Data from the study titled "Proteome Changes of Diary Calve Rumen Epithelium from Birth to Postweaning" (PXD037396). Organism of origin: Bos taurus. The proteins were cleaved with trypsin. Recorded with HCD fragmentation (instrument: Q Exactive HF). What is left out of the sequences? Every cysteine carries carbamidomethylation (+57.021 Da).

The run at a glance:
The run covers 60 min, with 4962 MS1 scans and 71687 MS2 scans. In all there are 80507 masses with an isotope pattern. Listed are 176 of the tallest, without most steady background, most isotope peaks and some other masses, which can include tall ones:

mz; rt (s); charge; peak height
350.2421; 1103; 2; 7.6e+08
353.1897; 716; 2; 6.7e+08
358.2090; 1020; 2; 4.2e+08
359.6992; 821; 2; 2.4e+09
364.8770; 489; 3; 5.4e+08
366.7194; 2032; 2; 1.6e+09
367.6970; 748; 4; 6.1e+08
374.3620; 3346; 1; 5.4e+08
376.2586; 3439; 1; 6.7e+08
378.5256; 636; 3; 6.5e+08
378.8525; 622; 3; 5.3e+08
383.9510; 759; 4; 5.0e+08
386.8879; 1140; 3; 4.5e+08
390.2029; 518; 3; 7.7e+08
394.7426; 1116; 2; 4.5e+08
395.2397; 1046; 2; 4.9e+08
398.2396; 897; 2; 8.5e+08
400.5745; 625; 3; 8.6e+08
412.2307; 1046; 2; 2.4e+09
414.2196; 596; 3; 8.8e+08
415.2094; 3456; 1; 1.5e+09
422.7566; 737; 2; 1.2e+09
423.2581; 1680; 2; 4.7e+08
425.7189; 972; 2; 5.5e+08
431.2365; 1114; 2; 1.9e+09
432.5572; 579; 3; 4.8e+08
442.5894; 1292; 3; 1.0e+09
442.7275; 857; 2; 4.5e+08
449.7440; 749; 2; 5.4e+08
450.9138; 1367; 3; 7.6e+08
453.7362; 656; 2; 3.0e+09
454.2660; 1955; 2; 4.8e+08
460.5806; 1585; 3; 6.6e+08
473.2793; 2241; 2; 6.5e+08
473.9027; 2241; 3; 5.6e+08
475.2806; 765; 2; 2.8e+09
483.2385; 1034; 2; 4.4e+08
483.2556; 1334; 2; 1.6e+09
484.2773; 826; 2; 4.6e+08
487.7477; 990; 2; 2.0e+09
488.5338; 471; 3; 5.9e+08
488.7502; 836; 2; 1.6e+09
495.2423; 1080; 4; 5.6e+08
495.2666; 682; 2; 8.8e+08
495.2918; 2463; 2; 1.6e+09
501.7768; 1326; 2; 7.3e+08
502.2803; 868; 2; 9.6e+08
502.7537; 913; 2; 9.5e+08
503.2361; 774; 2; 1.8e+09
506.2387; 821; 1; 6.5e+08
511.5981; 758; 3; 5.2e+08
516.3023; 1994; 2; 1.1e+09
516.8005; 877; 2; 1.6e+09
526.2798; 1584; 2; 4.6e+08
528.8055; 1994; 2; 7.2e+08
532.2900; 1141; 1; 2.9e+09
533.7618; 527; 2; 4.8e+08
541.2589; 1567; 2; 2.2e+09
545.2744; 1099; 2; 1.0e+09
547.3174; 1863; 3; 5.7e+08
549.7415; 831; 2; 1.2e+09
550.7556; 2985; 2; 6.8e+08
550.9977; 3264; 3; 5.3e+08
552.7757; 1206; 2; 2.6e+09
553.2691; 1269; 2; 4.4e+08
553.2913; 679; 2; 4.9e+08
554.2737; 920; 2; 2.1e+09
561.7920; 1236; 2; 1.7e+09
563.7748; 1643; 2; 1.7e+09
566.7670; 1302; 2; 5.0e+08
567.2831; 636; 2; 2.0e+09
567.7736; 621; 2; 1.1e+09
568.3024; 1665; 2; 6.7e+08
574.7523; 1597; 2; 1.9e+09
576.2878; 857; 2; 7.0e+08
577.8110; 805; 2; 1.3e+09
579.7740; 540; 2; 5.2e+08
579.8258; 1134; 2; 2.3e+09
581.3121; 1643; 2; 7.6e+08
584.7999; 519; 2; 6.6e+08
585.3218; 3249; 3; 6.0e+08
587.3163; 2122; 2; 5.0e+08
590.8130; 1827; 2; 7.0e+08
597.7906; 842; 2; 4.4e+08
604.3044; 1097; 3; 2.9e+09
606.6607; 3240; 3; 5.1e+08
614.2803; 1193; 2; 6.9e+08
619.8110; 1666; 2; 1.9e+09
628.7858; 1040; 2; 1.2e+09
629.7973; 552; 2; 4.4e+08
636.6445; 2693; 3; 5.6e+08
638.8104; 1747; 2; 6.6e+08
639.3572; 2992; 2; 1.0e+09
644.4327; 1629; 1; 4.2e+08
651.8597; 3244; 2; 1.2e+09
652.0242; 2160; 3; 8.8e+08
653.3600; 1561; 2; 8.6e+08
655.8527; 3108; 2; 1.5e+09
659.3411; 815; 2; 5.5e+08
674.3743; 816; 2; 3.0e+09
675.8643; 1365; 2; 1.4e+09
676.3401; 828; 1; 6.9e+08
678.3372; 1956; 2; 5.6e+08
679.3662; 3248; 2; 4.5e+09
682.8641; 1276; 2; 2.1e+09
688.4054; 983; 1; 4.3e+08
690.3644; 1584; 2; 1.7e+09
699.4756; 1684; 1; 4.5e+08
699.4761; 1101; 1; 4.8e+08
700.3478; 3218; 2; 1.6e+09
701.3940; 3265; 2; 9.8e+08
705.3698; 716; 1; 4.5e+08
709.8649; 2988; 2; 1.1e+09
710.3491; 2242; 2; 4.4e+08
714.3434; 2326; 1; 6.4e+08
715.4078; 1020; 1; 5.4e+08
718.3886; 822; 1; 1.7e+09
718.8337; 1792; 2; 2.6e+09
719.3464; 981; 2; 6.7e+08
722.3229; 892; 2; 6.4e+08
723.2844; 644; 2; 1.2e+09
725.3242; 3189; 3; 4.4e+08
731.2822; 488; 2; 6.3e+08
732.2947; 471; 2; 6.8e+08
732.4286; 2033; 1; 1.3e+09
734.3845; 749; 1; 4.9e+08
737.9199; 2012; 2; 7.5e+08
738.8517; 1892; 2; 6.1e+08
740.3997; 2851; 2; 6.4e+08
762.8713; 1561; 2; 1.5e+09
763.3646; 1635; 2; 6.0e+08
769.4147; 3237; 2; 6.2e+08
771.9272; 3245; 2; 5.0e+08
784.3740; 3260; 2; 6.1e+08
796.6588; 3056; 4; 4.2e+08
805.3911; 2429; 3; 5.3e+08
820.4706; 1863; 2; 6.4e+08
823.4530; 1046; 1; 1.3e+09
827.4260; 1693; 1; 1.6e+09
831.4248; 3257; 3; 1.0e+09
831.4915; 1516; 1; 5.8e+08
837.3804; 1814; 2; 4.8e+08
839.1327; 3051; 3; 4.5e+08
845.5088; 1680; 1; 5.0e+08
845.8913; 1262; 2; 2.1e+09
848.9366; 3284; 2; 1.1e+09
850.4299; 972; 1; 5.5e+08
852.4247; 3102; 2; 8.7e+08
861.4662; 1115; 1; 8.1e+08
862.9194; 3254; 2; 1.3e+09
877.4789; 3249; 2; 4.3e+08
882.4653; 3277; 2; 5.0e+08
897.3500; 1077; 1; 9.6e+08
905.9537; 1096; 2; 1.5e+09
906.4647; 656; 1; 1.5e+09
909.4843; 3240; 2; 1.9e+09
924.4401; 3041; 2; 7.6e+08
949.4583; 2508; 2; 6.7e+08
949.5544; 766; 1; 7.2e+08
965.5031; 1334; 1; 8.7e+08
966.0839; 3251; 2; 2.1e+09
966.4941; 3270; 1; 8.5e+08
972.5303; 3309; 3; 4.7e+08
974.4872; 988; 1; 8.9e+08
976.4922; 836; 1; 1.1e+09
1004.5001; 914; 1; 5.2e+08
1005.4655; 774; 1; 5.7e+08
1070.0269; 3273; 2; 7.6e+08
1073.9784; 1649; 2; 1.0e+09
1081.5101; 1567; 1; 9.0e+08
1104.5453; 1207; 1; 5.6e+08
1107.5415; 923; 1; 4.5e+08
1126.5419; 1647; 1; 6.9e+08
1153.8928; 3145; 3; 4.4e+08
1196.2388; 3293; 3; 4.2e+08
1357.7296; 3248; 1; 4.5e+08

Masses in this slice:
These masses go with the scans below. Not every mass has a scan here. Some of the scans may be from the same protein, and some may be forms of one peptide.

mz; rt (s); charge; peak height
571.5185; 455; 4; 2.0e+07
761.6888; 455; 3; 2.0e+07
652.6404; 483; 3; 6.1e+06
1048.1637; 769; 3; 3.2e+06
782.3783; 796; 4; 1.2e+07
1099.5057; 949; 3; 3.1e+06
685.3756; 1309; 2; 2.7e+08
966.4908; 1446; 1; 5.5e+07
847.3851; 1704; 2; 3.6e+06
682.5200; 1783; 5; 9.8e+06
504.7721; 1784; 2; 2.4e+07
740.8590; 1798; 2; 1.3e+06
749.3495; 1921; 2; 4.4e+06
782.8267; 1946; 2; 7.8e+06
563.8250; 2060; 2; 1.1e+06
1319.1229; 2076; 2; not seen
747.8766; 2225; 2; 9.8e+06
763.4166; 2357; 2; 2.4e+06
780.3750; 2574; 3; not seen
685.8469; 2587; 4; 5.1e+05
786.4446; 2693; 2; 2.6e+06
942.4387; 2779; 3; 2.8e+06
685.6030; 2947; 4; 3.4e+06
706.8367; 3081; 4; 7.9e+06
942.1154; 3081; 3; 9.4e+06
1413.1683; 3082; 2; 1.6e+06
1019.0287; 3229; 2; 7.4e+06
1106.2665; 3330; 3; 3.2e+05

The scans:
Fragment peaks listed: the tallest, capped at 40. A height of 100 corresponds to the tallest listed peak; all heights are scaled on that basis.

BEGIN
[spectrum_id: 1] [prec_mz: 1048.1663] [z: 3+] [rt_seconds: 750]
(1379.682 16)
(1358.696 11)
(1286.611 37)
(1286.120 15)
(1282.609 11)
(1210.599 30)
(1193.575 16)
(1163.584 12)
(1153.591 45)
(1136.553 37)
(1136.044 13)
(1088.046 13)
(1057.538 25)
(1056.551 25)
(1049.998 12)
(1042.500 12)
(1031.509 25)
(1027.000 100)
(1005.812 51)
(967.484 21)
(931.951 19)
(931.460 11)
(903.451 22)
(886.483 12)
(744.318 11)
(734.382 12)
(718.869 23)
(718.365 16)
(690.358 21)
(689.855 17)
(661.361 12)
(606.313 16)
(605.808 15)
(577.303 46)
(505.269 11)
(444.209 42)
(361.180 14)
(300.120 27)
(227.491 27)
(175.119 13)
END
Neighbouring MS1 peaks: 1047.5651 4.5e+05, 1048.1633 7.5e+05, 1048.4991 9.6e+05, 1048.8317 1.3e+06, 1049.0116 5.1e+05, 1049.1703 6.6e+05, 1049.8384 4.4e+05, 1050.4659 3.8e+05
Putative peptide: no peptide assigned

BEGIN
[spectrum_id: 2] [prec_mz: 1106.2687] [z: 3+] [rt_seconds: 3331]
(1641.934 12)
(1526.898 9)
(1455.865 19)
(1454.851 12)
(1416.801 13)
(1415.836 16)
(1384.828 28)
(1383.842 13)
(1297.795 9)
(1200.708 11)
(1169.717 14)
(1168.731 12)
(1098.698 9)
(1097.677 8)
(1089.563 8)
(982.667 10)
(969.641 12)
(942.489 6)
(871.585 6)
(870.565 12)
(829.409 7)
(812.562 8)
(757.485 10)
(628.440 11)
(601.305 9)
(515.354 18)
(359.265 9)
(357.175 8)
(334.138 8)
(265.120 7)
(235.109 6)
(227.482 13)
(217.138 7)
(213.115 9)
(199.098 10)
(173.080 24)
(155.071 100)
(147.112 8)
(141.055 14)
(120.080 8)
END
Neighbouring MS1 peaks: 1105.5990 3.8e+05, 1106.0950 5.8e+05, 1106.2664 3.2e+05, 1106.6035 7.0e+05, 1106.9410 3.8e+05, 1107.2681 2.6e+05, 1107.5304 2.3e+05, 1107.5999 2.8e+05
Putative peptide: MLENIIDLFNQTIGDAISDMLVIEAILALK
ID confidence: probable, 90%
Source protein: Phosphoacetylglucosamine mutase (PGM3, A0A3Q1LUV2)
Interpreted peaks: immonium F at 120.080 | y1 at 147.112 | a2 at 217.138 | int LEN at 357.175 | b5 at 601.305 | y6 at 628.440 | y7 at 757.485 | b7 at 829.409 | y8 at 870.565 | b8 at 942.489 | y9 at 969.641 | b9 at 1089.563 | y13 at 1415.836
Likely also present: YTSFADAASQADGLALIGVLVK [z=2] - b2 at 265.120 | y3 at 359.265 | y5 at 515.354 | y8 at 812.562 | y10 at 982.667 | y12 at 1168.731 | y15 at 1454.851

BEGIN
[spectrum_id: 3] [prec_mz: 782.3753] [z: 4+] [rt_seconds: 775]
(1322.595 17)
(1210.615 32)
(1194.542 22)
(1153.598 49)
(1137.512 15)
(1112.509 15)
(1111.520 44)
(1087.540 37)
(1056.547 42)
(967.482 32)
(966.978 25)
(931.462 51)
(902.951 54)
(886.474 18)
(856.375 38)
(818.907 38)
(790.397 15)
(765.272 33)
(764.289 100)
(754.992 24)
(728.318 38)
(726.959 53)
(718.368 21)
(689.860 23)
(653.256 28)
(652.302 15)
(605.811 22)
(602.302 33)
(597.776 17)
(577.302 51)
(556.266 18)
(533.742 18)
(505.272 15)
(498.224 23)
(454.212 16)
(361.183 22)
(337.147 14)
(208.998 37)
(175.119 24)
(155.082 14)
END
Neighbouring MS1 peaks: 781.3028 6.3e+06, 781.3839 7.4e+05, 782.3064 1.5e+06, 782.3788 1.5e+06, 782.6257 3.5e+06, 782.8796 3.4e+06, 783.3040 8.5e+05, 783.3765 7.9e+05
Putative peptide: GAP[Oxidation]GEKGEGGPP[Oxidation]GAAGPAGGSGPAGPP[Oxidation]GP[Oxidation]QGVKGER
ID confidence: unlikely, 35%
Other candidates: other (likely, 65%)
Source protein: Collagen alpha-1(III) chain (COL3A1, P04258), if the peptide is right
Interpreted peaks: int GP at 155.082 | y1 at 175.119 | y3 at 361.183 | b12++ at 533.742 | b6 at 556.266 | y11++ at 577.302 | b14++ at 597.776 | y20+++ at 602.302 | y12++ at 605.811 | y14++ at 689.860 | y15++ at 718.368 | y17++ at 790.397 | y18++ at 818.907 | b10 at 856.375 | y8 at 886.474 | y20++ at 902.951 | y21++ at 931.462 | y22++ at 966.978 | y22++ 13C at 967.482 | y10 at 1056.547 | y25++ at 1087.540 | b28-NH3++ at 1112.509 | y11 at 1153.598 | b14 at 1194.542 | y12 at 1210.615 | b16 at 1322.595

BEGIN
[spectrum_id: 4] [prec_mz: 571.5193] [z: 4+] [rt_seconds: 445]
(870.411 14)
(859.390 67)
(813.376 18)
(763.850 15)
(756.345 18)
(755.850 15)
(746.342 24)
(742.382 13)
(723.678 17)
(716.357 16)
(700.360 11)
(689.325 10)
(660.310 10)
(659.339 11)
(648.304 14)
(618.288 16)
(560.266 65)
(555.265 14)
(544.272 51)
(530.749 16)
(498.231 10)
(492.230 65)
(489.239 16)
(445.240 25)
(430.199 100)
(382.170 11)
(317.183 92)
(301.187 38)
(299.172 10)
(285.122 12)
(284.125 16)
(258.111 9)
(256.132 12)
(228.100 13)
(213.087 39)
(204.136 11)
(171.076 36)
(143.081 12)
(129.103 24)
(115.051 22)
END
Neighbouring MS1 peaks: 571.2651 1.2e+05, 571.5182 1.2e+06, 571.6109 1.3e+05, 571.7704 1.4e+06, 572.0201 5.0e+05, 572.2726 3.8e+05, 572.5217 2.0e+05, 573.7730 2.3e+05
Putative peptide: GGP[Oxidation]GGP[Oxidation]GPKGDKGEP[Oxidation]GSSGVDGAP[Oxidation]GK
ID confidence: unlikely, 35%
Other candidates: other (likely, 65%)
Source protein: Collagen alpha-1(III) chain (COL3A1, P04258), if the peptide is right
Interpreted peaks: b2 at 115.051 | y1-H2O at 129.103 | y2 at 204.136 | b3 at 228.100 | int P[Oxidation]GS at 258.111 | b4 at 285.122 | y3-H2O at 299.172 | y3 at 317.183 | y5 at 445.240 | y12++ at 530.749 | y6 at 560.266 | y7 at 659.339 | y8 at 716.357 | y24+++ at 723.678

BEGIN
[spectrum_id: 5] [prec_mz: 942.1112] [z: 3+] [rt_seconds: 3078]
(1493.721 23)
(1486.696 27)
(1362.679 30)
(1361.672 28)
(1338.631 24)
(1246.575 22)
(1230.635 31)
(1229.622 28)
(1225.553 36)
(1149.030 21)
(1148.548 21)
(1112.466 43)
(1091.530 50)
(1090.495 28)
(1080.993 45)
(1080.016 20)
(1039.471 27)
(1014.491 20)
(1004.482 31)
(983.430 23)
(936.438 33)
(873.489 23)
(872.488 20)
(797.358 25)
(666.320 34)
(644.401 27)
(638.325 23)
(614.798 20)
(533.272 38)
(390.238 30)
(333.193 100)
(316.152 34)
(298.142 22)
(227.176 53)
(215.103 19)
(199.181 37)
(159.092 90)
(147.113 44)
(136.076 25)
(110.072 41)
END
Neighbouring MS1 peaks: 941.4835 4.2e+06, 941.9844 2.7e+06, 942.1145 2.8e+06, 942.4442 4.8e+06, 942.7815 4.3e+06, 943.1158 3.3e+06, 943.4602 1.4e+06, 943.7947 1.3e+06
Putative peptide: VDTVNHMADELINSGHSDAATIAEWK
ID confidence: confident, 99%
Source protein: Spectrin beta chain (SPTBN1, A0ABI0NN78)
Interpreted peaks: immonium H at 110.072 | y1 at 147.113 | immonium W at 159.092 | int LI-CO at 199.181 | b2 at 215.103 | int LI at 227.176 | b3-H2O at 298.142 | b3 at 316.152 | y2 at 333.193 | y4 at 533.272 | y11++ at 614.798 | a6 at 638.325 | b6 at 666.320 | b7 at 797.358 | parent-NH3+++ at 936.438 | b9 at 983.430 | y19++ at 1014.491 | b20++ at 1039.471 | y20++ at 1080.016 | b21-H2O++ at 1080.993 | y10 at 1091.530 | b10 at 1112.466 | y21++ at 1148.548 | b11 at 1225.553 | b24++ at 1246.575 | b12 at 1338.631 | y14 at 1486.696

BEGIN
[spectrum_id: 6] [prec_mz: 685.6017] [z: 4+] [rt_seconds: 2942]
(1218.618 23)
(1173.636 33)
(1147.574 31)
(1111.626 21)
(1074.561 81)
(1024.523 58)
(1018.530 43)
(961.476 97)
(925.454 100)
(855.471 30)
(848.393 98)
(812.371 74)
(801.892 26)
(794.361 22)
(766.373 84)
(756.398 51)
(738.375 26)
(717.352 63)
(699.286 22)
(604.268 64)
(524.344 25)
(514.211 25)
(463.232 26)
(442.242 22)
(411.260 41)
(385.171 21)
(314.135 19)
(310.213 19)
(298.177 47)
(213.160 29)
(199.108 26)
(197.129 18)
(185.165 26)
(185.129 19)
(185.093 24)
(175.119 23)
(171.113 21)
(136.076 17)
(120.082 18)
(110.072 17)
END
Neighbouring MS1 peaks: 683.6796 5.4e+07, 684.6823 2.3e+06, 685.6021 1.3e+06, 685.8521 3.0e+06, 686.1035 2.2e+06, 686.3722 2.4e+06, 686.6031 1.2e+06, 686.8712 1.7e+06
Putative peptide: IGCHGSSLLVLAPSEAEYVNSLASHK
ID confidence: confident, 99%
Source protein: ATP-dependent RNA helicase (DDX31, A0AAA9RRF7)
Interpreted peaks: immonium H at 110.072 | immonium Y at 136.076 | b2 at 171.113 | int PS at 185.093 | int LA at 185.129 | int LV-CO at 185.165 | int LV at 213.160 | int PSE at 314.135 | int APSE at 385.171 | y4 at 442.242 | b9++ at 463.232 | int PSEAE at 514.211 | b7 at 699.286 | y7 at 756.398 | y14++ at 766.373 | b8-H2O at 794.361 | y15++ at 801.892 | b8 at 812.371 | y8 at 855.471 | b9 at 925.454 | y9 at 1018.530 | b10 at 1024.523 | y10 at 1147.574 | y11 at 1218.618
Likely also present: TPVLLMLGQEDR [z=2] - y1 at 175.119 | b2 at 199.108 | b3 at 298.177 | b4 at 411.260 | b5 at 524.344 | y5 at 604.268 | y6 at 717.352 | y7 at 848.393 | y8 at 961.476 | y9 at 1074.561 | y10 at 1173.636

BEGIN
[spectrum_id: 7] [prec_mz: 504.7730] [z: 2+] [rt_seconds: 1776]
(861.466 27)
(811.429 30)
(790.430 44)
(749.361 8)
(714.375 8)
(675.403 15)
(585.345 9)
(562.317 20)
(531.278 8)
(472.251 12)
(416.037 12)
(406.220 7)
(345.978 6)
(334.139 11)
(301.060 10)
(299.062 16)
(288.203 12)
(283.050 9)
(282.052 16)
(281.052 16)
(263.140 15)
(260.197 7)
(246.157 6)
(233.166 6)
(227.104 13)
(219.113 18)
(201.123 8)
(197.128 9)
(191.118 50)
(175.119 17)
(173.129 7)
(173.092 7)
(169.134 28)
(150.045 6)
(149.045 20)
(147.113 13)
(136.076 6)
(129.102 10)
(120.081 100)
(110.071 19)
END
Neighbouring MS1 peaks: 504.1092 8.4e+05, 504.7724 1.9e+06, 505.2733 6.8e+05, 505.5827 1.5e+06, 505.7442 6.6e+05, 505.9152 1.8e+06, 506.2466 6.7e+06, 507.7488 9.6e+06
Putative peptide: FADLSNTLK
ID confidence: confident, 99%
Source protein: Cysteine-rich secretory protein 2 (CRISP3, Q3ZCL0)
Interpreted peaks: immonium F at 120.081 | y1-H2O at 129.102 | y1 at 147.113 | int LS-CO at 173.129 | a2 at 191.118 | int LS at 201.123 | b2 at 219.113 | y2 at 260.197 | b3 at 334.139 | y5 at 562.317 | y6 at 675.403 | y7 at 790.430 | y8 at 861.466

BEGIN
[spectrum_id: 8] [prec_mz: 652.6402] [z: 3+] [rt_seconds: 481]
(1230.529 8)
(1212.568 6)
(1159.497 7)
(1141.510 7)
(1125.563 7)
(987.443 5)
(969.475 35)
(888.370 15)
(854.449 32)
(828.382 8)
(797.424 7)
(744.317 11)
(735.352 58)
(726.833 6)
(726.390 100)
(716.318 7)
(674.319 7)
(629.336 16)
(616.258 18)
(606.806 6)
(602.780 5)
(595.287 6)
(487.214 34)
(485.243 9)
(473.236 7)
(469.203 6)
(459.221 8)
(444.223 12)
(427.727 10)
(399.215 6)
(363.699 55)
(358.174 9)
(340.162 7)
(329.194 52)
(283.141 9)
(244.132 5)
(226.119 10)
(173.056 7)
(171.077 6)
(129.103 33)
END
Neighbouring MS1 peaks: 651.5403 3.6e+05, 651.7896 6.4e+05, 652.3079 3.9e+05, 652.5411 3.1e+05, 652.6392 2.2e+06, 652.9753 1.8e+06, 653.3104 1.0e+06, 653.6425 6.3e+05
Putative peptide: GDKGEP[Oxidation]GSSGVDGAPGKDGPR
ID confidence: likely, 70%
Other candidates: other (unlikely, 30%)
Source protein: Collagen alpha-1(III) chain (COL3A1, P04258), if the peptide is right
Interpreted peaks: b4-NH3++ at 171.077 | b2 at 173.056 | int GAP at 226.119 | int DK at 244.132 | b3-H2O at 283.141 | y3 at 329.194 | b4-H2O at 340.162 | b4 at 358.174 | y7++ at 363.699 | y8++ at 399.215 | y9++ at 427.727 | y4 at 444.223 | a5 at 459.221 | b5-H2O at 469.203 | y10++ at 485.243 | b5 at 487.214 | y13++ at 606.806 | y6 at 629.336 | a8 at 716.318 | y7 at 726.390 | y16-NH3++ at 726.833 | y16++ at 735.352 | b8 at 744.317 | y8 at 797.424 | y18++ at 828.382 | y9 at 854.449 | b10 at 888.370 | y10 at 969.475 | b11 at 987.443 | y12 at 1125.563 | b13 at 1159.497 | b14 at 1230.529

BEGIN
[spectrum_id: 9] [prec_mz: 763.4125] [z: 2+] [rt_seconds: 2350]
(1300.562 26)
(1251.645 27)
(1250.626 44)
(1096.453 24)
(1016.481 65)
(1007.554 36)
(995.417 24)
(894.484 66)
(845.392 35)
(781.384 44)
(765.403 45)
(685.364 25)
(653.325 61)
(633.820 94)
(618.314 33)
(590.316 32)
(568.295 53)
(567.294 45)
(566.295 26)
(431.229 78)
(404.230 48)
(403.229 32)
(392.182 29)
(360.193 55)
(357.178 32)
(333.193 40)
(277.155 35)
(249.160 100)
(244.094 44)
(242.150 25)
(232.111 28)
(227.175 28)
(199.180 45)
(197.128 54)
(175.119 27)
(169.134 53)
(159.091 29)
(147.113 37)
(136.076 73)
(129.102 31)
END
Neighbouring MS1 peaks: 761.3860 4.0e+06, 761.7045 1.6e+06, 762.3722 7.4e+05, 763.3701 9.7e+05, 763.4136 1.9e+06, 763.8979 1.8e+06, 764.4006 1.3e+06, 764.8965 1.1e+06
Putative peptide: LYNQLLQSYQQK
ID confidence: probable, 90%
Source protein: a variant or close relative of Clusterin (CLU, P17697)
Interpreted peaks: y1-H2O at 129.102 | immonium Y at 136.076 | y1 at 147.113 | a2 at 249.160 | b2 at 277.155 | y3 at 403.229 | y4 at 566.295 | y5 at 653.325 | y6 at 781.384 | y8 at 1007.554 | b10 at 1251.645

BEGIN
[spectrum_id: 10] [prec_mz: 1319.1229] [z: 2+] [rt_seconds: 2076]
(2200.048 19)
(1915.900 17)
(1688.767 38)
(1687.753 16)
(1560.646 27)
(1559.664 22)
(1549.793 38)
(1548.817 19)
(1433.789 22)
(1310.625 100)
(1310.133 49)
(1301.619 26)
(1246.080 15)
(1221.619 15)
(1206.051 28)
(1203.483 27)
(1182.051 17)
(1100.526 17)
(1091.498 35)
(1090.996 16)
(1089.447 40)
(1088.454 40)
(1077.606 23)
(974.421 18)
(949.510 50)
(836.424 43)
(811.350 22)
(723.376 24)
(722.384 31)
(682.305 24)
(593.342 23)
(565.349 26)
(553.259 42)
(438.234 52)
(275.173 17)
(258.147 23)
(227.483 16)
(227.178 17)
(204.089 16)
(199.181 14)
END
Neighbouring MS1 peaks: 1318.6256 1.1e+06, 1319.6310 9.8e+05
Putative peptide: LLTQHENIKNEIDNYEEDYQK isolated at M+1
ID confidence: possible, 45%
Other candidates: LLTQHENIKN[Deamidated]EIDNYEEDYQK (unlikely, 35%); LLTQHENIKNEIDN[Deamidated]YEEDYQK (unlikely, 5%); other (unlikely, 15%)
Source protein: Spectrin beta chain (SPTBN1, A0ABI0NN78)
Interpreted peaks (best match): a2 at 199.181 | b2 at 227.178 | y2-NH3 at 258.147 | y2 at 275.173 | y3 at 438.234 | y4 at 553.259 | a5 at 565.349 | b5 at 593.342 | y5 at 682.305 | b6 at 722.384 | y6 at 811.350 | b7 at 836.424 | b8 at 949.510 | y7 at 974.421 | b9 at 1077.606 | y8 at 1088.454 | y17++ at 1090.996 | b18-NH3++ at 1091.498 | y9 at 1203.483 | parent-NH3++ at 1310.133 | parent-NH3++ 13C at 1310.625 | b12 at 1433.789 | b13 at 1548.817 | y12 at 1559.664 | y13 at 1687.753 | y13 13C at 1688.767

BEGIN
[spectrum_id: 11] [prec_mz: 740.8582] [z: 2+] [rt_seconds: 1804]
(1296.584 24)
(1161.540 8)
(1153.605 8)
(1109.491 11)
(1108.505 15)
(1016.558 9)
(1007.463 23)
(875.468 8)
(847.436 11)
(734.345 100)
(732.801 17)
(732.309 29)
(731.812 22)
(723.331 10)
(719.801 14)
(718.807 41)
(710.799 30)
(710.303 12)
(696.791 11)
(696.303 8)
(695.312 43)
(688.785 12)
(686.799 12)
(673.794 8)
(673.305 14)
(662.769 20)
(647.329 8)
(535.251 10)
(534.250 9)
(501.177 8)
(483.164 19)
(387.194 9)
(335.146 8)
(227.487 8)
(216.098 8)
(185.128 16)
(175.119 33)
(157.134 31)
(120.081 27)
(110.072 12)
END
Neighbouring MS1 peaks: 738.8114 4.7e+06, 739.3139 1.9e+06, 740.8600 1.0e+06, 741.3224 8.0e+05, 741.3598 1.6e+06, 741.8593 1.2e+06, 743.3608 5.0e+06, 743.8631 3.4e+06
Putative peptide: AISTTCIPSYPDR
ID confidence: confident, 99%
Source protein: Phosducin-like protein 3 (PDCL3, Q0VCW8)
Interpreted peaks: a2 at 157.134 | y1 at 175.119 | b2 at 185.128 | y3 at 387.194 | y6 at 734.345 | y7 at 847.436 | y8 at 1007.463 | y9 at 1108.505 | y11 at 1296.584

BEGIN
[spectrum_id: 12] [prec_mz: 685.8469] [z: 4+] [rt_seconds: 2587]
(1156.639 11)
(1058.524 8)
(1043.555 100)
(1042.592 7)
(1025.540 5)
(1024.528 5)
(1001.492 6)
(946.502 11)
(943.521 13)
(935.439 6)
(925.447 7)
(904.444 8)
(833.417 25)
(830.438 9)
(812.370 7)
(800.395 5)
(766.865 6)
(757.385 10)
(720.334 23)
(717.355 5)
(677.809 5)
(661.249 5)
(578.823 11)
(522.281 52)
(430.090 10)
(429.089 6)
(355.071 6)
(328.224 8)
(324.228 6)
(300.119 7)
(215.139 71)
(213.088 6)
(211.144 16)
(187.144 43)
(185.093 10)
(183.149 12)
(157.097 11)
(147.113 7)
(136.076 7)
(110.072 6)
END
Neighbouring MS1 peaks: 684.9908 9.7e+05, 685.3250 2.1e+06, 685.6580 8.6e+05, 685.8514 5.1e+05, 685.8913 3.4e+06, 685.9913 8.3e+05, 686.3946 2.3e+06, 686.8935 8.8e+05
Against scan 6, the neutral mass is about 0.98 Da heavier. The peaks in common include that scan's b8, b9 and b10. Moved by the same mass, divided by the ion's charge: that scan's y7 to 757.385, y14++ to 766.865.
Putative peptide: IGCHGSSLLVLAPSEAEYVN[Deamidated]SLASHK
ID confidence: possible, 50%
Other candidates: other (possible, 50%)
Source protein: ATP-dependent RNA helicase (DDX31, A0AAA9RRF7), if the peptide is right
Interpreted peaks: immonium H at 110.072 | immonium Y at 136.076 | y1 at 147.113 | y7 at 757.385 | y14++ at 766.865 | b8 at 812.370 | b9 at 925.447 | y9-H2O at 1001.492 | b10 at 1024.528

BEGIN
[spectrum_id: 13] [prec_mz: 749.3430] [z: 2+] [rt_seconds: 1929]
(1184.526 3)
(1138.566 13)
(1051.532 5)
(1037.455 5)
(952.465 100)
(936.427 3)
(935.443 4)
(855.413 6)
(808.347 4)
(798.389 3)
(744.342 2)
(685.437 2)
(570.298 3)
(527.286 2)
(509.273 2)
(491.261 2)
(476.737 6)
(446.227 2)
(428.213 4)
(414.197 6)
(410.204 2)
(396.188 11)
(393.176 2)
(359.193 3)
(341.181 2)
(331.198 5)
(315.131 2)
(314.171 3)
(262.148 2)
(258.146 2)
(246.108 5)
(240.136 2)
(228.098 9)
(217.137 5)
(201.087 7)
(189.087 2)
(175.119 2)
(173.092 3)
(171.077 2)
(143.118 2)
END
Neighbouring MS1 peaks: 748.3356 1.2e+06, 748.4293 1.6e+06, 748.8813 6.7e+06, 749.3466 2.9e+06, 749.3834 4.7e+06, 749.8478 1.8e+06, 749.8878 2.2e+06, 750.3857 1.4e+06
Putative peptide: AELFTQSCADLDK
ID confidence: probable, 90%
Source protein: Spectrin beta chain (SPTBN1, A0ABI0NN78)
Interpreted peaks: a2 at 173.092 | b2 at 201.087 | b3 at 314.171 | y7 at 808.347 | y9 at 1037.455 | y10 at 1184.526

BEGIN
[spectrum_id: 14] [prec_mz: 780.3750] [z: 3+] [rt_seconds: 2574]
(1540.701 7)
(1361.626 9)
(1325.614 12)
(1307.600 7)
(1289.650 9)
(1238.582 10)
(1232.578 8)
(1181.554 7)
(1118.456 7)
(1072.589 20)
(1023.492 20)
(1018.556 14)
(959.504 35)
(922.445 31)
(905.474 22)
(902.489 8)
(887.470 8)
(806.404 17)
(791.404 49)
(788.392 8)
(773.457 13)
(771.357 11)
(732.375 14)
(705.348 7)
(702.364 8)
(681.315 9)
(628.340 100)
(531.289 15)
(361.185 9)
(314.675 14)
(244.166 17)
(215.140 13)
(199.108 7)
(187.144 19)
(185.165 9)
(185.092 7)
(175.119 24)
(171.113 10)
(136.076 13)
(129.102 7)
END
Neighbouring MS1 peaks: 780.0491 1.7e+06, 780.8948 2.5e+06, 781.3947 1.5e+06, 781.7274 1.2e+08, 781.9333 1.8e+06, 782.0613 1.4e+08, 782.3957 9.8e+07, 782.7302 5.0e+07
Putative peptide: no confident match

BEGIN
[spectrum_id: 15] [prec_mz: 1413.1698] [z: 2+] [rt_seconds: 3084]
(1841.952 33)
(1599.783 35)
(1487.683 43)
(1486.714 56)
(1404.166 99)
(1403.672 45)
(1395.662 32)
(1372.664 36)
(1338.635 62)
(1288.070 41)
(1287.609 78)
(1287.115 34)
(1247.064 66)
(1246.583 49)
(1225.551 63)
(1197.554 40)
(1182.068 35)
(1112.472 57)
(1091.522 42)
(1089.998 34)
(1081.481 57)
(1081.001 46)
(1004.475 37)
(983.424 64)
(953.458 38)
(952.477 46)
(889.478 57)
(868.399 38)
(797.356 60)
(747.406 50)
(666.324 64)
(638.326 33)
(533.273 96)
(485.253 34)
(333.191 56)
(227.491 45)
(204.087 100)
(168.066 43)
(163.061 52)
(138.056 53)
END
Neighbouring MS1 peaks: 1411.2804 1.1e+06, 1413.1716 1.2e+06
Putative peptide: VDTVNHMADELINSGHSDAATIAEWK isolated at M+1
ID confidence: confident, 99%
Source protein: Spectrin beta chain (SPTBN1, A0ABI0NN78)
Interpreted peaks: y2 at 333.191 | y4 at 533.273 | a6 at 638.326 | b6 at 666.324 | y6 at 747.406 | b7 at 797.356 | b8 at 868.399 | y8 at 889.478 | b9 at 983.424 | b21-H2O++ at 1081.001 | b21-NH3++ at 1081.481 | b21++ at 1089.998 | y10 at 1091.522 | b10 at 1112.472 | b23++ at 1182.068 | a11 at 1197.554 | b11 at 1225.551 | b24++ at 1246.583 | b12 at 1338.635 | y13 at 1372.664 | parent-H2O++ at 1403.672 | parent-NH3++ at 1404.166 | y14 at 1486.714 | y15 at 1599.783

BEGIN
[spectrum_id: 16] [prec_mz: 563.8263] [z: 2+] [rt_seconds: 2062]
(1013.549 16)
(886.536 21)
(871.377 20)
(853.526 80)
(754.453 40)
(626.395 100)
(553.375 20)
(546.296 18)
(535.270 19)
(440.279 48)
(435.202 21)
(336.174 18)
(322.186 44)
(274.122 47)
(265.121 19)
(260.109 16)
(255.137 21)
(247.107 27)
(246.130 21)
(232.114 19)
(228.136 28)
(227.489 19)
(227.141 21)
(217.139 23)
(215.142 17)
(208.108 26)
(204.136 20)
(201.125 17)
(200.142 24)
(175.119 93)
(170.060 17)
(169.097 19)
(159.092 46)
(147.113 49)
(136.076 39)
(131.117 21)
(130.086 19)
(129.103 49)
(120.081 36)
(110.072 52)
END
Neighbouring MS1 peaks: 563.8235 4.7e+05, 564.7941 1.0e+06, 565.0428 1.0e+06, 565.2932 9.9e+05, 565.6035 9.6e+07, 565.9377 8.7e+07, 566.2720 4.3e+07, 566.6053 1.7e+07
Putative peptide: LCVQPQLLR
ID confidence: confident, 99%
Source protein: Protein MON2 homolog (MON2, A0AAA9T6Y7)
Interpreted peaks: y1 at 175.119 | a2 at 246.130 | b2 at 274.122 | y5 at 626.395 | y6 at 754.453 | y7 at 853.526 | y8 at 1013.549

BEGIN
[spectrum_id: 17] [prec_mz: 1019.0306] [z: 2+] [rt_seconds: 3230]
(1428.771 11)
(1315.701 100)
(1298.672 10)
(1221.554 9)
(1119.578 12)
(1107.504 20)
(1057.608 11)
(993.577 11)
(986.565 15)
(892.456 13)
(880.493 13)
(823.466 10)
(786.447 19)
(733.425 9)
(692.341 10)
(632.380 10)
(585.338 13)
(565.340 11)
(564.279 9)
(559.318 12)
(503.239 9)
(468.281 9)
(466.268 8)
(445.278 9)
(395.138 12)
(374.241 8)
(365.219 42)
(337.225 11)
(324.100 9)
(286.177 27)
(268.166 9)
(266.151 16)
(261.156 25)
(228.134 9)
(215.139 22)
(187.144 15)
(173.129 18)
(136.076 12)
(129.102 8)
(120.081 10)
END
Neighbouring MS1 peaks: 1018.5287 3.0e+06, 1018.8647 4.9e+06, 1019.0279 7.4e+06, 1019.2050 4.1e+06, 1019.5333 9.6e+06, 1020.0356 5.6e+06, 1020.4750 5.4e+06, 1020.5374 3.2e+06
Putative peptide: TLAYCIPVVQSLQAMQSK
ID confidence: probable, 90%
Source protein: ATP-dependent RNA helicase (DDX31, A0AAA9RRF7)
Interpreted peaks: y1-H2O at 129.102 | immonium Y at 136.076 | a2 at 187.144 | b2 at 215.139 | int VQ at 228.134 | b3-H2O at 268.166 | b3 at 286.177 | int YC at 324.100 | int AYC at 395.138 | y5 at 564.279 | y6 at 692.341 | y8 at 892.456 | y10 at 1119.578 | y12-NH3 at 1298.672 | y12 at 1315.701 | y13 at 1428.771
Likely also present: TVPPAVPGITFLSGGQSEEEASINLNAINK [z=3] - y2 at 261.156 | y3 at 374.241 | y4 at 445.278 | b5 at 466.268 | y5 at 559.318 | y7 at 786.447 | y9 at 986.565

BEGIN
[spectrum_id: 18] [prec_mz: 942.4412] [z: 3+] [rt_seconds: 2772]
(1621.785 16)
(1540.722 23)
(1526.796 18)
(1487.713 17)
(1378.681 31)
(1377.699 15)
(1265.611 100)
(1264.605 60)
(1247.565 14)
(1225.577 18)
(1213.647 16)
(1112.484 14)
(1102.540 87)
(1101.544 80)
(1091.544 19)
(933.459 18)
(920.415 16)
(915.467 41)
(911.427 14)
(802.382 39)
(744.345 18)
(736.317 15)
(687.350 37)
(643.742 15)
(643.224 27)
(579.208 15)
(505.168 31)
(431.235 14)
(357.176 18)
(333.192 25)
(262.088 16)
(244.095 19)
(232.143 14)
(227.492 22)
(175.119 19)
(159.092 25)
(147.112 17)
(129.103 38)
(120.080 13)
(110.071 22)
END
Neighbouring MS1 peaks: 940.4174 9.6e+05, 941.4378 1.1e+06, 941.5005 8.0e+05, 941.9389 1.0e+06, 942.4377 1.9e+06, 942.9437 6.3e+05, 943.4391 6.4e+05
Against scan 5, this peptide measures about 0.99 Da heavier. Shared peaks include scan 5's b10, b11, y1, y2 and y10. Shifted by that mass: that scan's y14 to 1487.713.
Putative peptide: VDTVNHMADELIN[Deamidated]SGHSDAATIAEWK
ID confidence: possible, 50%
Other candidates: other (possible, 50%)
Source protein: Spectrin beta chain (SPTBN1, A0ABI0NN78), if the peptide is right
Interpreted peaks: immonium H at 110.071 | y1-H2O at 129.103 | y1 at 147.112 | immonium W at 159.092 | y2 at 333.192 | y14++ at 744.345 | b17++ at 911.427 | y10 at 1091.544 | b10 at 1112.484 | b11 at 1225.577 | y14 at 1487.713 | b14 at 1540.722

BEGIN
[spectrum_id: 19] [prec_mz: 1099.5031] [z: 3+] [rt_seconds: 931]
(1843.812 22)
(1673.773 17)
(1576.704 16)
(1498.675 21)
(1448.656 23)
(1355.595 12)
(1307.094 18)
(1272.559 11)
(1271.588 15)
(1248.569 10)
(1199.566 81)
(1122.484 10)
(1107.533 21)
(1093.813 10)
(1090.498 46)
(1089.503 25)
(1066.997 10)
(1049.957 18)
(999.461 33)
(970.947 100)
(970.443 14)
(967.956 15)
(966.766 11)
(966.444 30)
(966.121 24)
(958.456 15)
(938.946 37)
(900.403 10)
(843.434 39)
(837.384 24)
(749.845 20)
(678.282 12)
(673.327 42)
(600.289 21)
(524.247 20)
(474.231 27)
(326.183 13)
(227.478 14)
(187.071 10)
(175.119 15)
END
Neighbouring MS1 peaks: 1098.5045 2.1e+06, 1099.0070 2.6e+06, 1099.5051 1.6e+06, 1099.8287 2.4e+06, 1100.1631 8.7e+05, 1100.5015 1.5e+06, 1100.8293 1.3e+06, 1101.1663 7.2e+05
Putative peptide: GEAGSP[Oxidation]GIAGP[Oxidation]KGEDGKDGSP[Oxidation]GEP[Oxidation]GANGLP[Oxidation]GAAGER
ID confidence: unlikely, 30%
Other candidates: other (likely, 70%)
Source protein: Collagen alpha-1(III) chain (COL3A1, P04258), if the peptide is right
Interpreted peaks: y1 at 175.119 | b2 at 187.071 | y7 at 673.327 | y9 at 843.434 | b20++ at 900.403 | b23++ at 1049.957 | parent-NH3+++ at 1093.813 | b15 at 1355.595

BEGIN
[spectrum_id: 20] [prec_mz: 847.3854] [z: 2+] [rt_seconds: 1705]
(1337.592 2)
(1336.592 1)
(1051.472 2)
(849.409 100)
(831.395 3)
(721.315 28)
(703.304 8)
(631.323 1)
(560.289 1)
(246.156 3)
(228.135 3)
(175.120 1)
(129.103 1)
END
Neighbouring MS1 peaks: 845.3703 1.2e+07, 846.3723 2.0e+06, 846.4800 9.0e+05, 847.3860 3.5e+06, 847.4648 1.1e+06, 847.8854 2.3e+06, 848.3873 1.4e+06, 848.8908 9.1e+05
Putative peptide: no peptide assigned

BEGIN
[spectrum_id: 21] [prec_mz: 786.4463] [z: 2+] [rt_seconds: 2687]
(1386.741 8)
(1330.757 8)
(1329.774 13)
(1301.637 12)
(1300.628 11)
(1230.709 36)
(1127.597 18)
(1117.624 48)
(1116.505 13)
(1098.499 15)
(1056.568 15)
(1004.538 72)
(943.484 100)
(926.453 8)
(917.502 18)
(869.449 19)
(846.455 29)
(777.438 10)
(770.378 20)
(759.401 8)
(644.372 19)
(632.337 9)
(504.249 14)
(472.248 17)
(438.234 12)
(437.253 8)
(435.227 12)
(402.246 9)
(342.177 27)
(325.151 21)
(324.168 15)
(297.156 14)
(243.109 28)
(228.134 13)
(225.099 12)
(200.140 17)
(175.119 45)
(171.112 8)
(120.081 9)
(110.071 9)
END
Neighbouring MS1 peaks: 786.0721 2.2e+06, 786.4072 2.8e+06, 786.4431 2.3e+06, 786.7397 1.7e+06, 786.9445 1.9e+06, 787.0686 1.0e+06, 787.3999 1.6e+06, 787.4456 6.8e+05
Putative peptide: QNVLLSATLTEGVAR
ID confidence: confident, 99%
Source protein: ATP-dependent RNA helicase (DDX31, A0AAA9RRF7)
Interpreted peaks: int VA at 171.112 | y1 at 175.119 | b2-H2O at 225.099 | int GVA at 228.134 | b2 at 243.109 | b3-H2O at 324.168 | b3-NH3 at 325.151 | b3 at 342.177 | y4 at 402.246 | b4-H2O at 437.253 | b4-NH3 at 438.234 | y6 at 632.337 | parent-H2O++ at 777.438 | y9 at 917.502 | y10 at 1004.538 | y11 at 1117.624 | y12 at 1230.709 | y13 at 1329.774

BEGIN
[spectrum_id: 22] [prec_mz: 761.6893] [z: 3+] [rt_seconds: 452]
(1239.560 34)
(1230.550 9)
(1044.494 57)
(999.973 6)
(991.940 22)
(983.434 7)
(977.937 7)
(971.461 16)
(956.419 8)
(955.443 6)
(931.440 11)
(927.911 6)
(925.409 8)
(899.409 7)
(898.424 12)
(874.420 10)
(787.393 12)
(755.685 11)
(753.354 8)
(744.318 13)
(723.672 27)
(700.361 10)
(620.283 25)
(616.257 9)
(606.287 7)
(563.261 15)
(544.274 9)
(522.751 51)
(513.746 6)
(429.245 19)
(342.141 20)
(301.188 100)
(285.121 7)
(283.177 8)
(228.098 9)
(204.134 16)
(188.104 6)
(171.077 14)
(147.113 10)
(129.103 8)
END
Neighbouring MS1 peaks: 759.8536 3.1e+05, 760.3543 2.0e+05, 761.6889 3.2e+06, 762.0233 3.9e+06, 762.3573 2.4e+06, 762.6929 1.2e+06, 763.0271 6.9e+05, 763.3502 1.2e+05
Putative peptide: GGP[Oxidation]GGP[Oxidation]GP[Oxidation]KGDKGEP[Oxidation]GSSGVDGAPGK
ID confidence: likely, 70%
Other candidates: other (unlikely, 30%)
Source protein: Collagen alpha-1(III) chain (COL3A1, P04258), if the peptide is right
Interpreted peaks: y1-H2O at 129.103 | y1 at 147.113 | int GP[Oxidation] at 171.077 | y2 at 204.134 | b3 at 228.098 | y3-H2O at 283.177 | b4 at 285.121 | y3 at 301.188 | b5 at 342.141 | y5 at 429.245 | y12-H2O++ at 513.746 | y12++ at 522.751 | y6 at 544.274 | b14++ at 620.283 | y8 at 700.361 | y24+++ at 723.672 | b9 at 753.354 | parent-H2O+++ at 755.685 | y9 at 787.393 | y10 at 874.420 | b11 at 925.409 | b21++ at 927.911 | y11 at 931.440 | b22++ at 956.419 | y21++ at 971.461 | b23-NH3++ at 983.434 | b23++ at 991.940 | y22++ at 999.973 | y12 at 1044.494 | y14 at 1230.550 | b14 at 1239.560

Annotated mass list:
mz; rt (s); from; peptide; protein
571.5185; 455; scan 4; GGP[Oxidation]GGP[Oxidation]GPKGDKGEP[Oxidation]GSSGVDGAP[Oxidation]GK (only a guess); COL3A1, if the peptide is right
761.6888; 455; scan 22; GGP[Oxidation]GGP[Oxidation]GP[Oxidation]KGDKGEP[Oxidation]GSSGVDGAPGK (uncertain); COL3A1, if the peptide is right
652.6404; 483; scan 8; GDKGEP[Oxidation]GSSGVDGAPGKDGPR (uncertain); COL3A1, if the peptide is right
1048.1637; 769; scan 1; unassigned; -
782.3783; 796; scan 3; GAP[Oxidation]GEKGEGGPP[Oxidation]GAAGPAGGSGPAGPP[Oxidation]GP[Oxidation]QGVKGER (only a guess); COL3A1, if the peptide is right
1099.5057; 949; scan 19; GEAGSP[Oxidation]GIAGP[Oxidation]KGEDGKDGSP[Oxidation]GEP[Oxidation]GANGLP[Oxidation]GAAGER (only a guess); COL3A1, if the peptide is right
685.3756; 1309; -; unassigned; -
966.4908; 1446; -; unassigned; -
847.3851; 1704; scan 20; unassigned; -
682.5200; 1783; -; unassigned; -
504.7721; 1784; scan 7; FADLSNTLK; CRISP3
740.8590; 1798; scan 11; AISTTCIPSYPDR; PDCL3
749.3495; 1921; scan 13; AELFTQSCADLDK; SPTBN1
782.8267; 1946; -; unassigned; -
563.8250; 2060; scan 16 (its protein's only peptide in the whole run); LCVQPQLLR; MON2 (rests on one peptide)
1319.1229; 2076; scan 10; LLTQHENIKNEIDNYEEDYQK isolated at M+1 (modification uncertain); SPTBN1
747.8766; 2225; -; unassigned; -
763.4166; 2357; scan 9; LYNQLLQSYQQK; a variant or close relative of CLU
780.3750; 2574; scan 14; unassigned; -
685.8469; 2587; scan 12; IGCHGSSLLVLAPSEAEYVN[Deamidated]SLASHK (uncertain); DDX31, if the peptide is right
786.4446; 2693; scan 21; QNVLLSATLTEGVAR; DDX31
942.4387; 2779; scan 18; VDTVNHMADELIN[Deamidated]SGHSDAATIAEWK (uncertain); SPTBN1, if the peptide is right
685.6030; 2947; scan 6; IGCHGSSLLVLAPSEAEYVNSLASHK; DDX31
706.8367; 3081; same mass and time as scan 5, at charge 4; VDTVNHMADELINSGHSDAATIAEWK; SPTBN1
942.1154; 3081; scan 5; VDTVNHMADELINSGHSDAATIAEWK; SPTBN1
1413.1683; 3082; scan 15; VDTVNHMADELINSGHSDAATIAEWK isolated at M+1; SPTBN1
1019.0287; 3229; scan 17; TLAYCIPVVQSLQAMQSK; DDX31
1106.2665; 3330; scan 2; MLENIIDLFNQTIGDAISDMLVIEAILALK; PGM3

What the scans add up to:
- Scans 5, 10, 13 and 15: 3 peptides of Spectrin beta chain (SPTBN1, A0ABI0NN78). These scans cover residues 1087-1107, 1369-1381 and 1741-1766 of its 2350 residues. Scan 18 may belong here too.
- Scans 6, 17 and 21: 3 peptides of ATP-dependent RNA helicase (DDX31, A0AAA9RRF7). These scans cover residues 184-201, 319-333 and 524-549 of its 736 residues. Scan 12 may belong here too.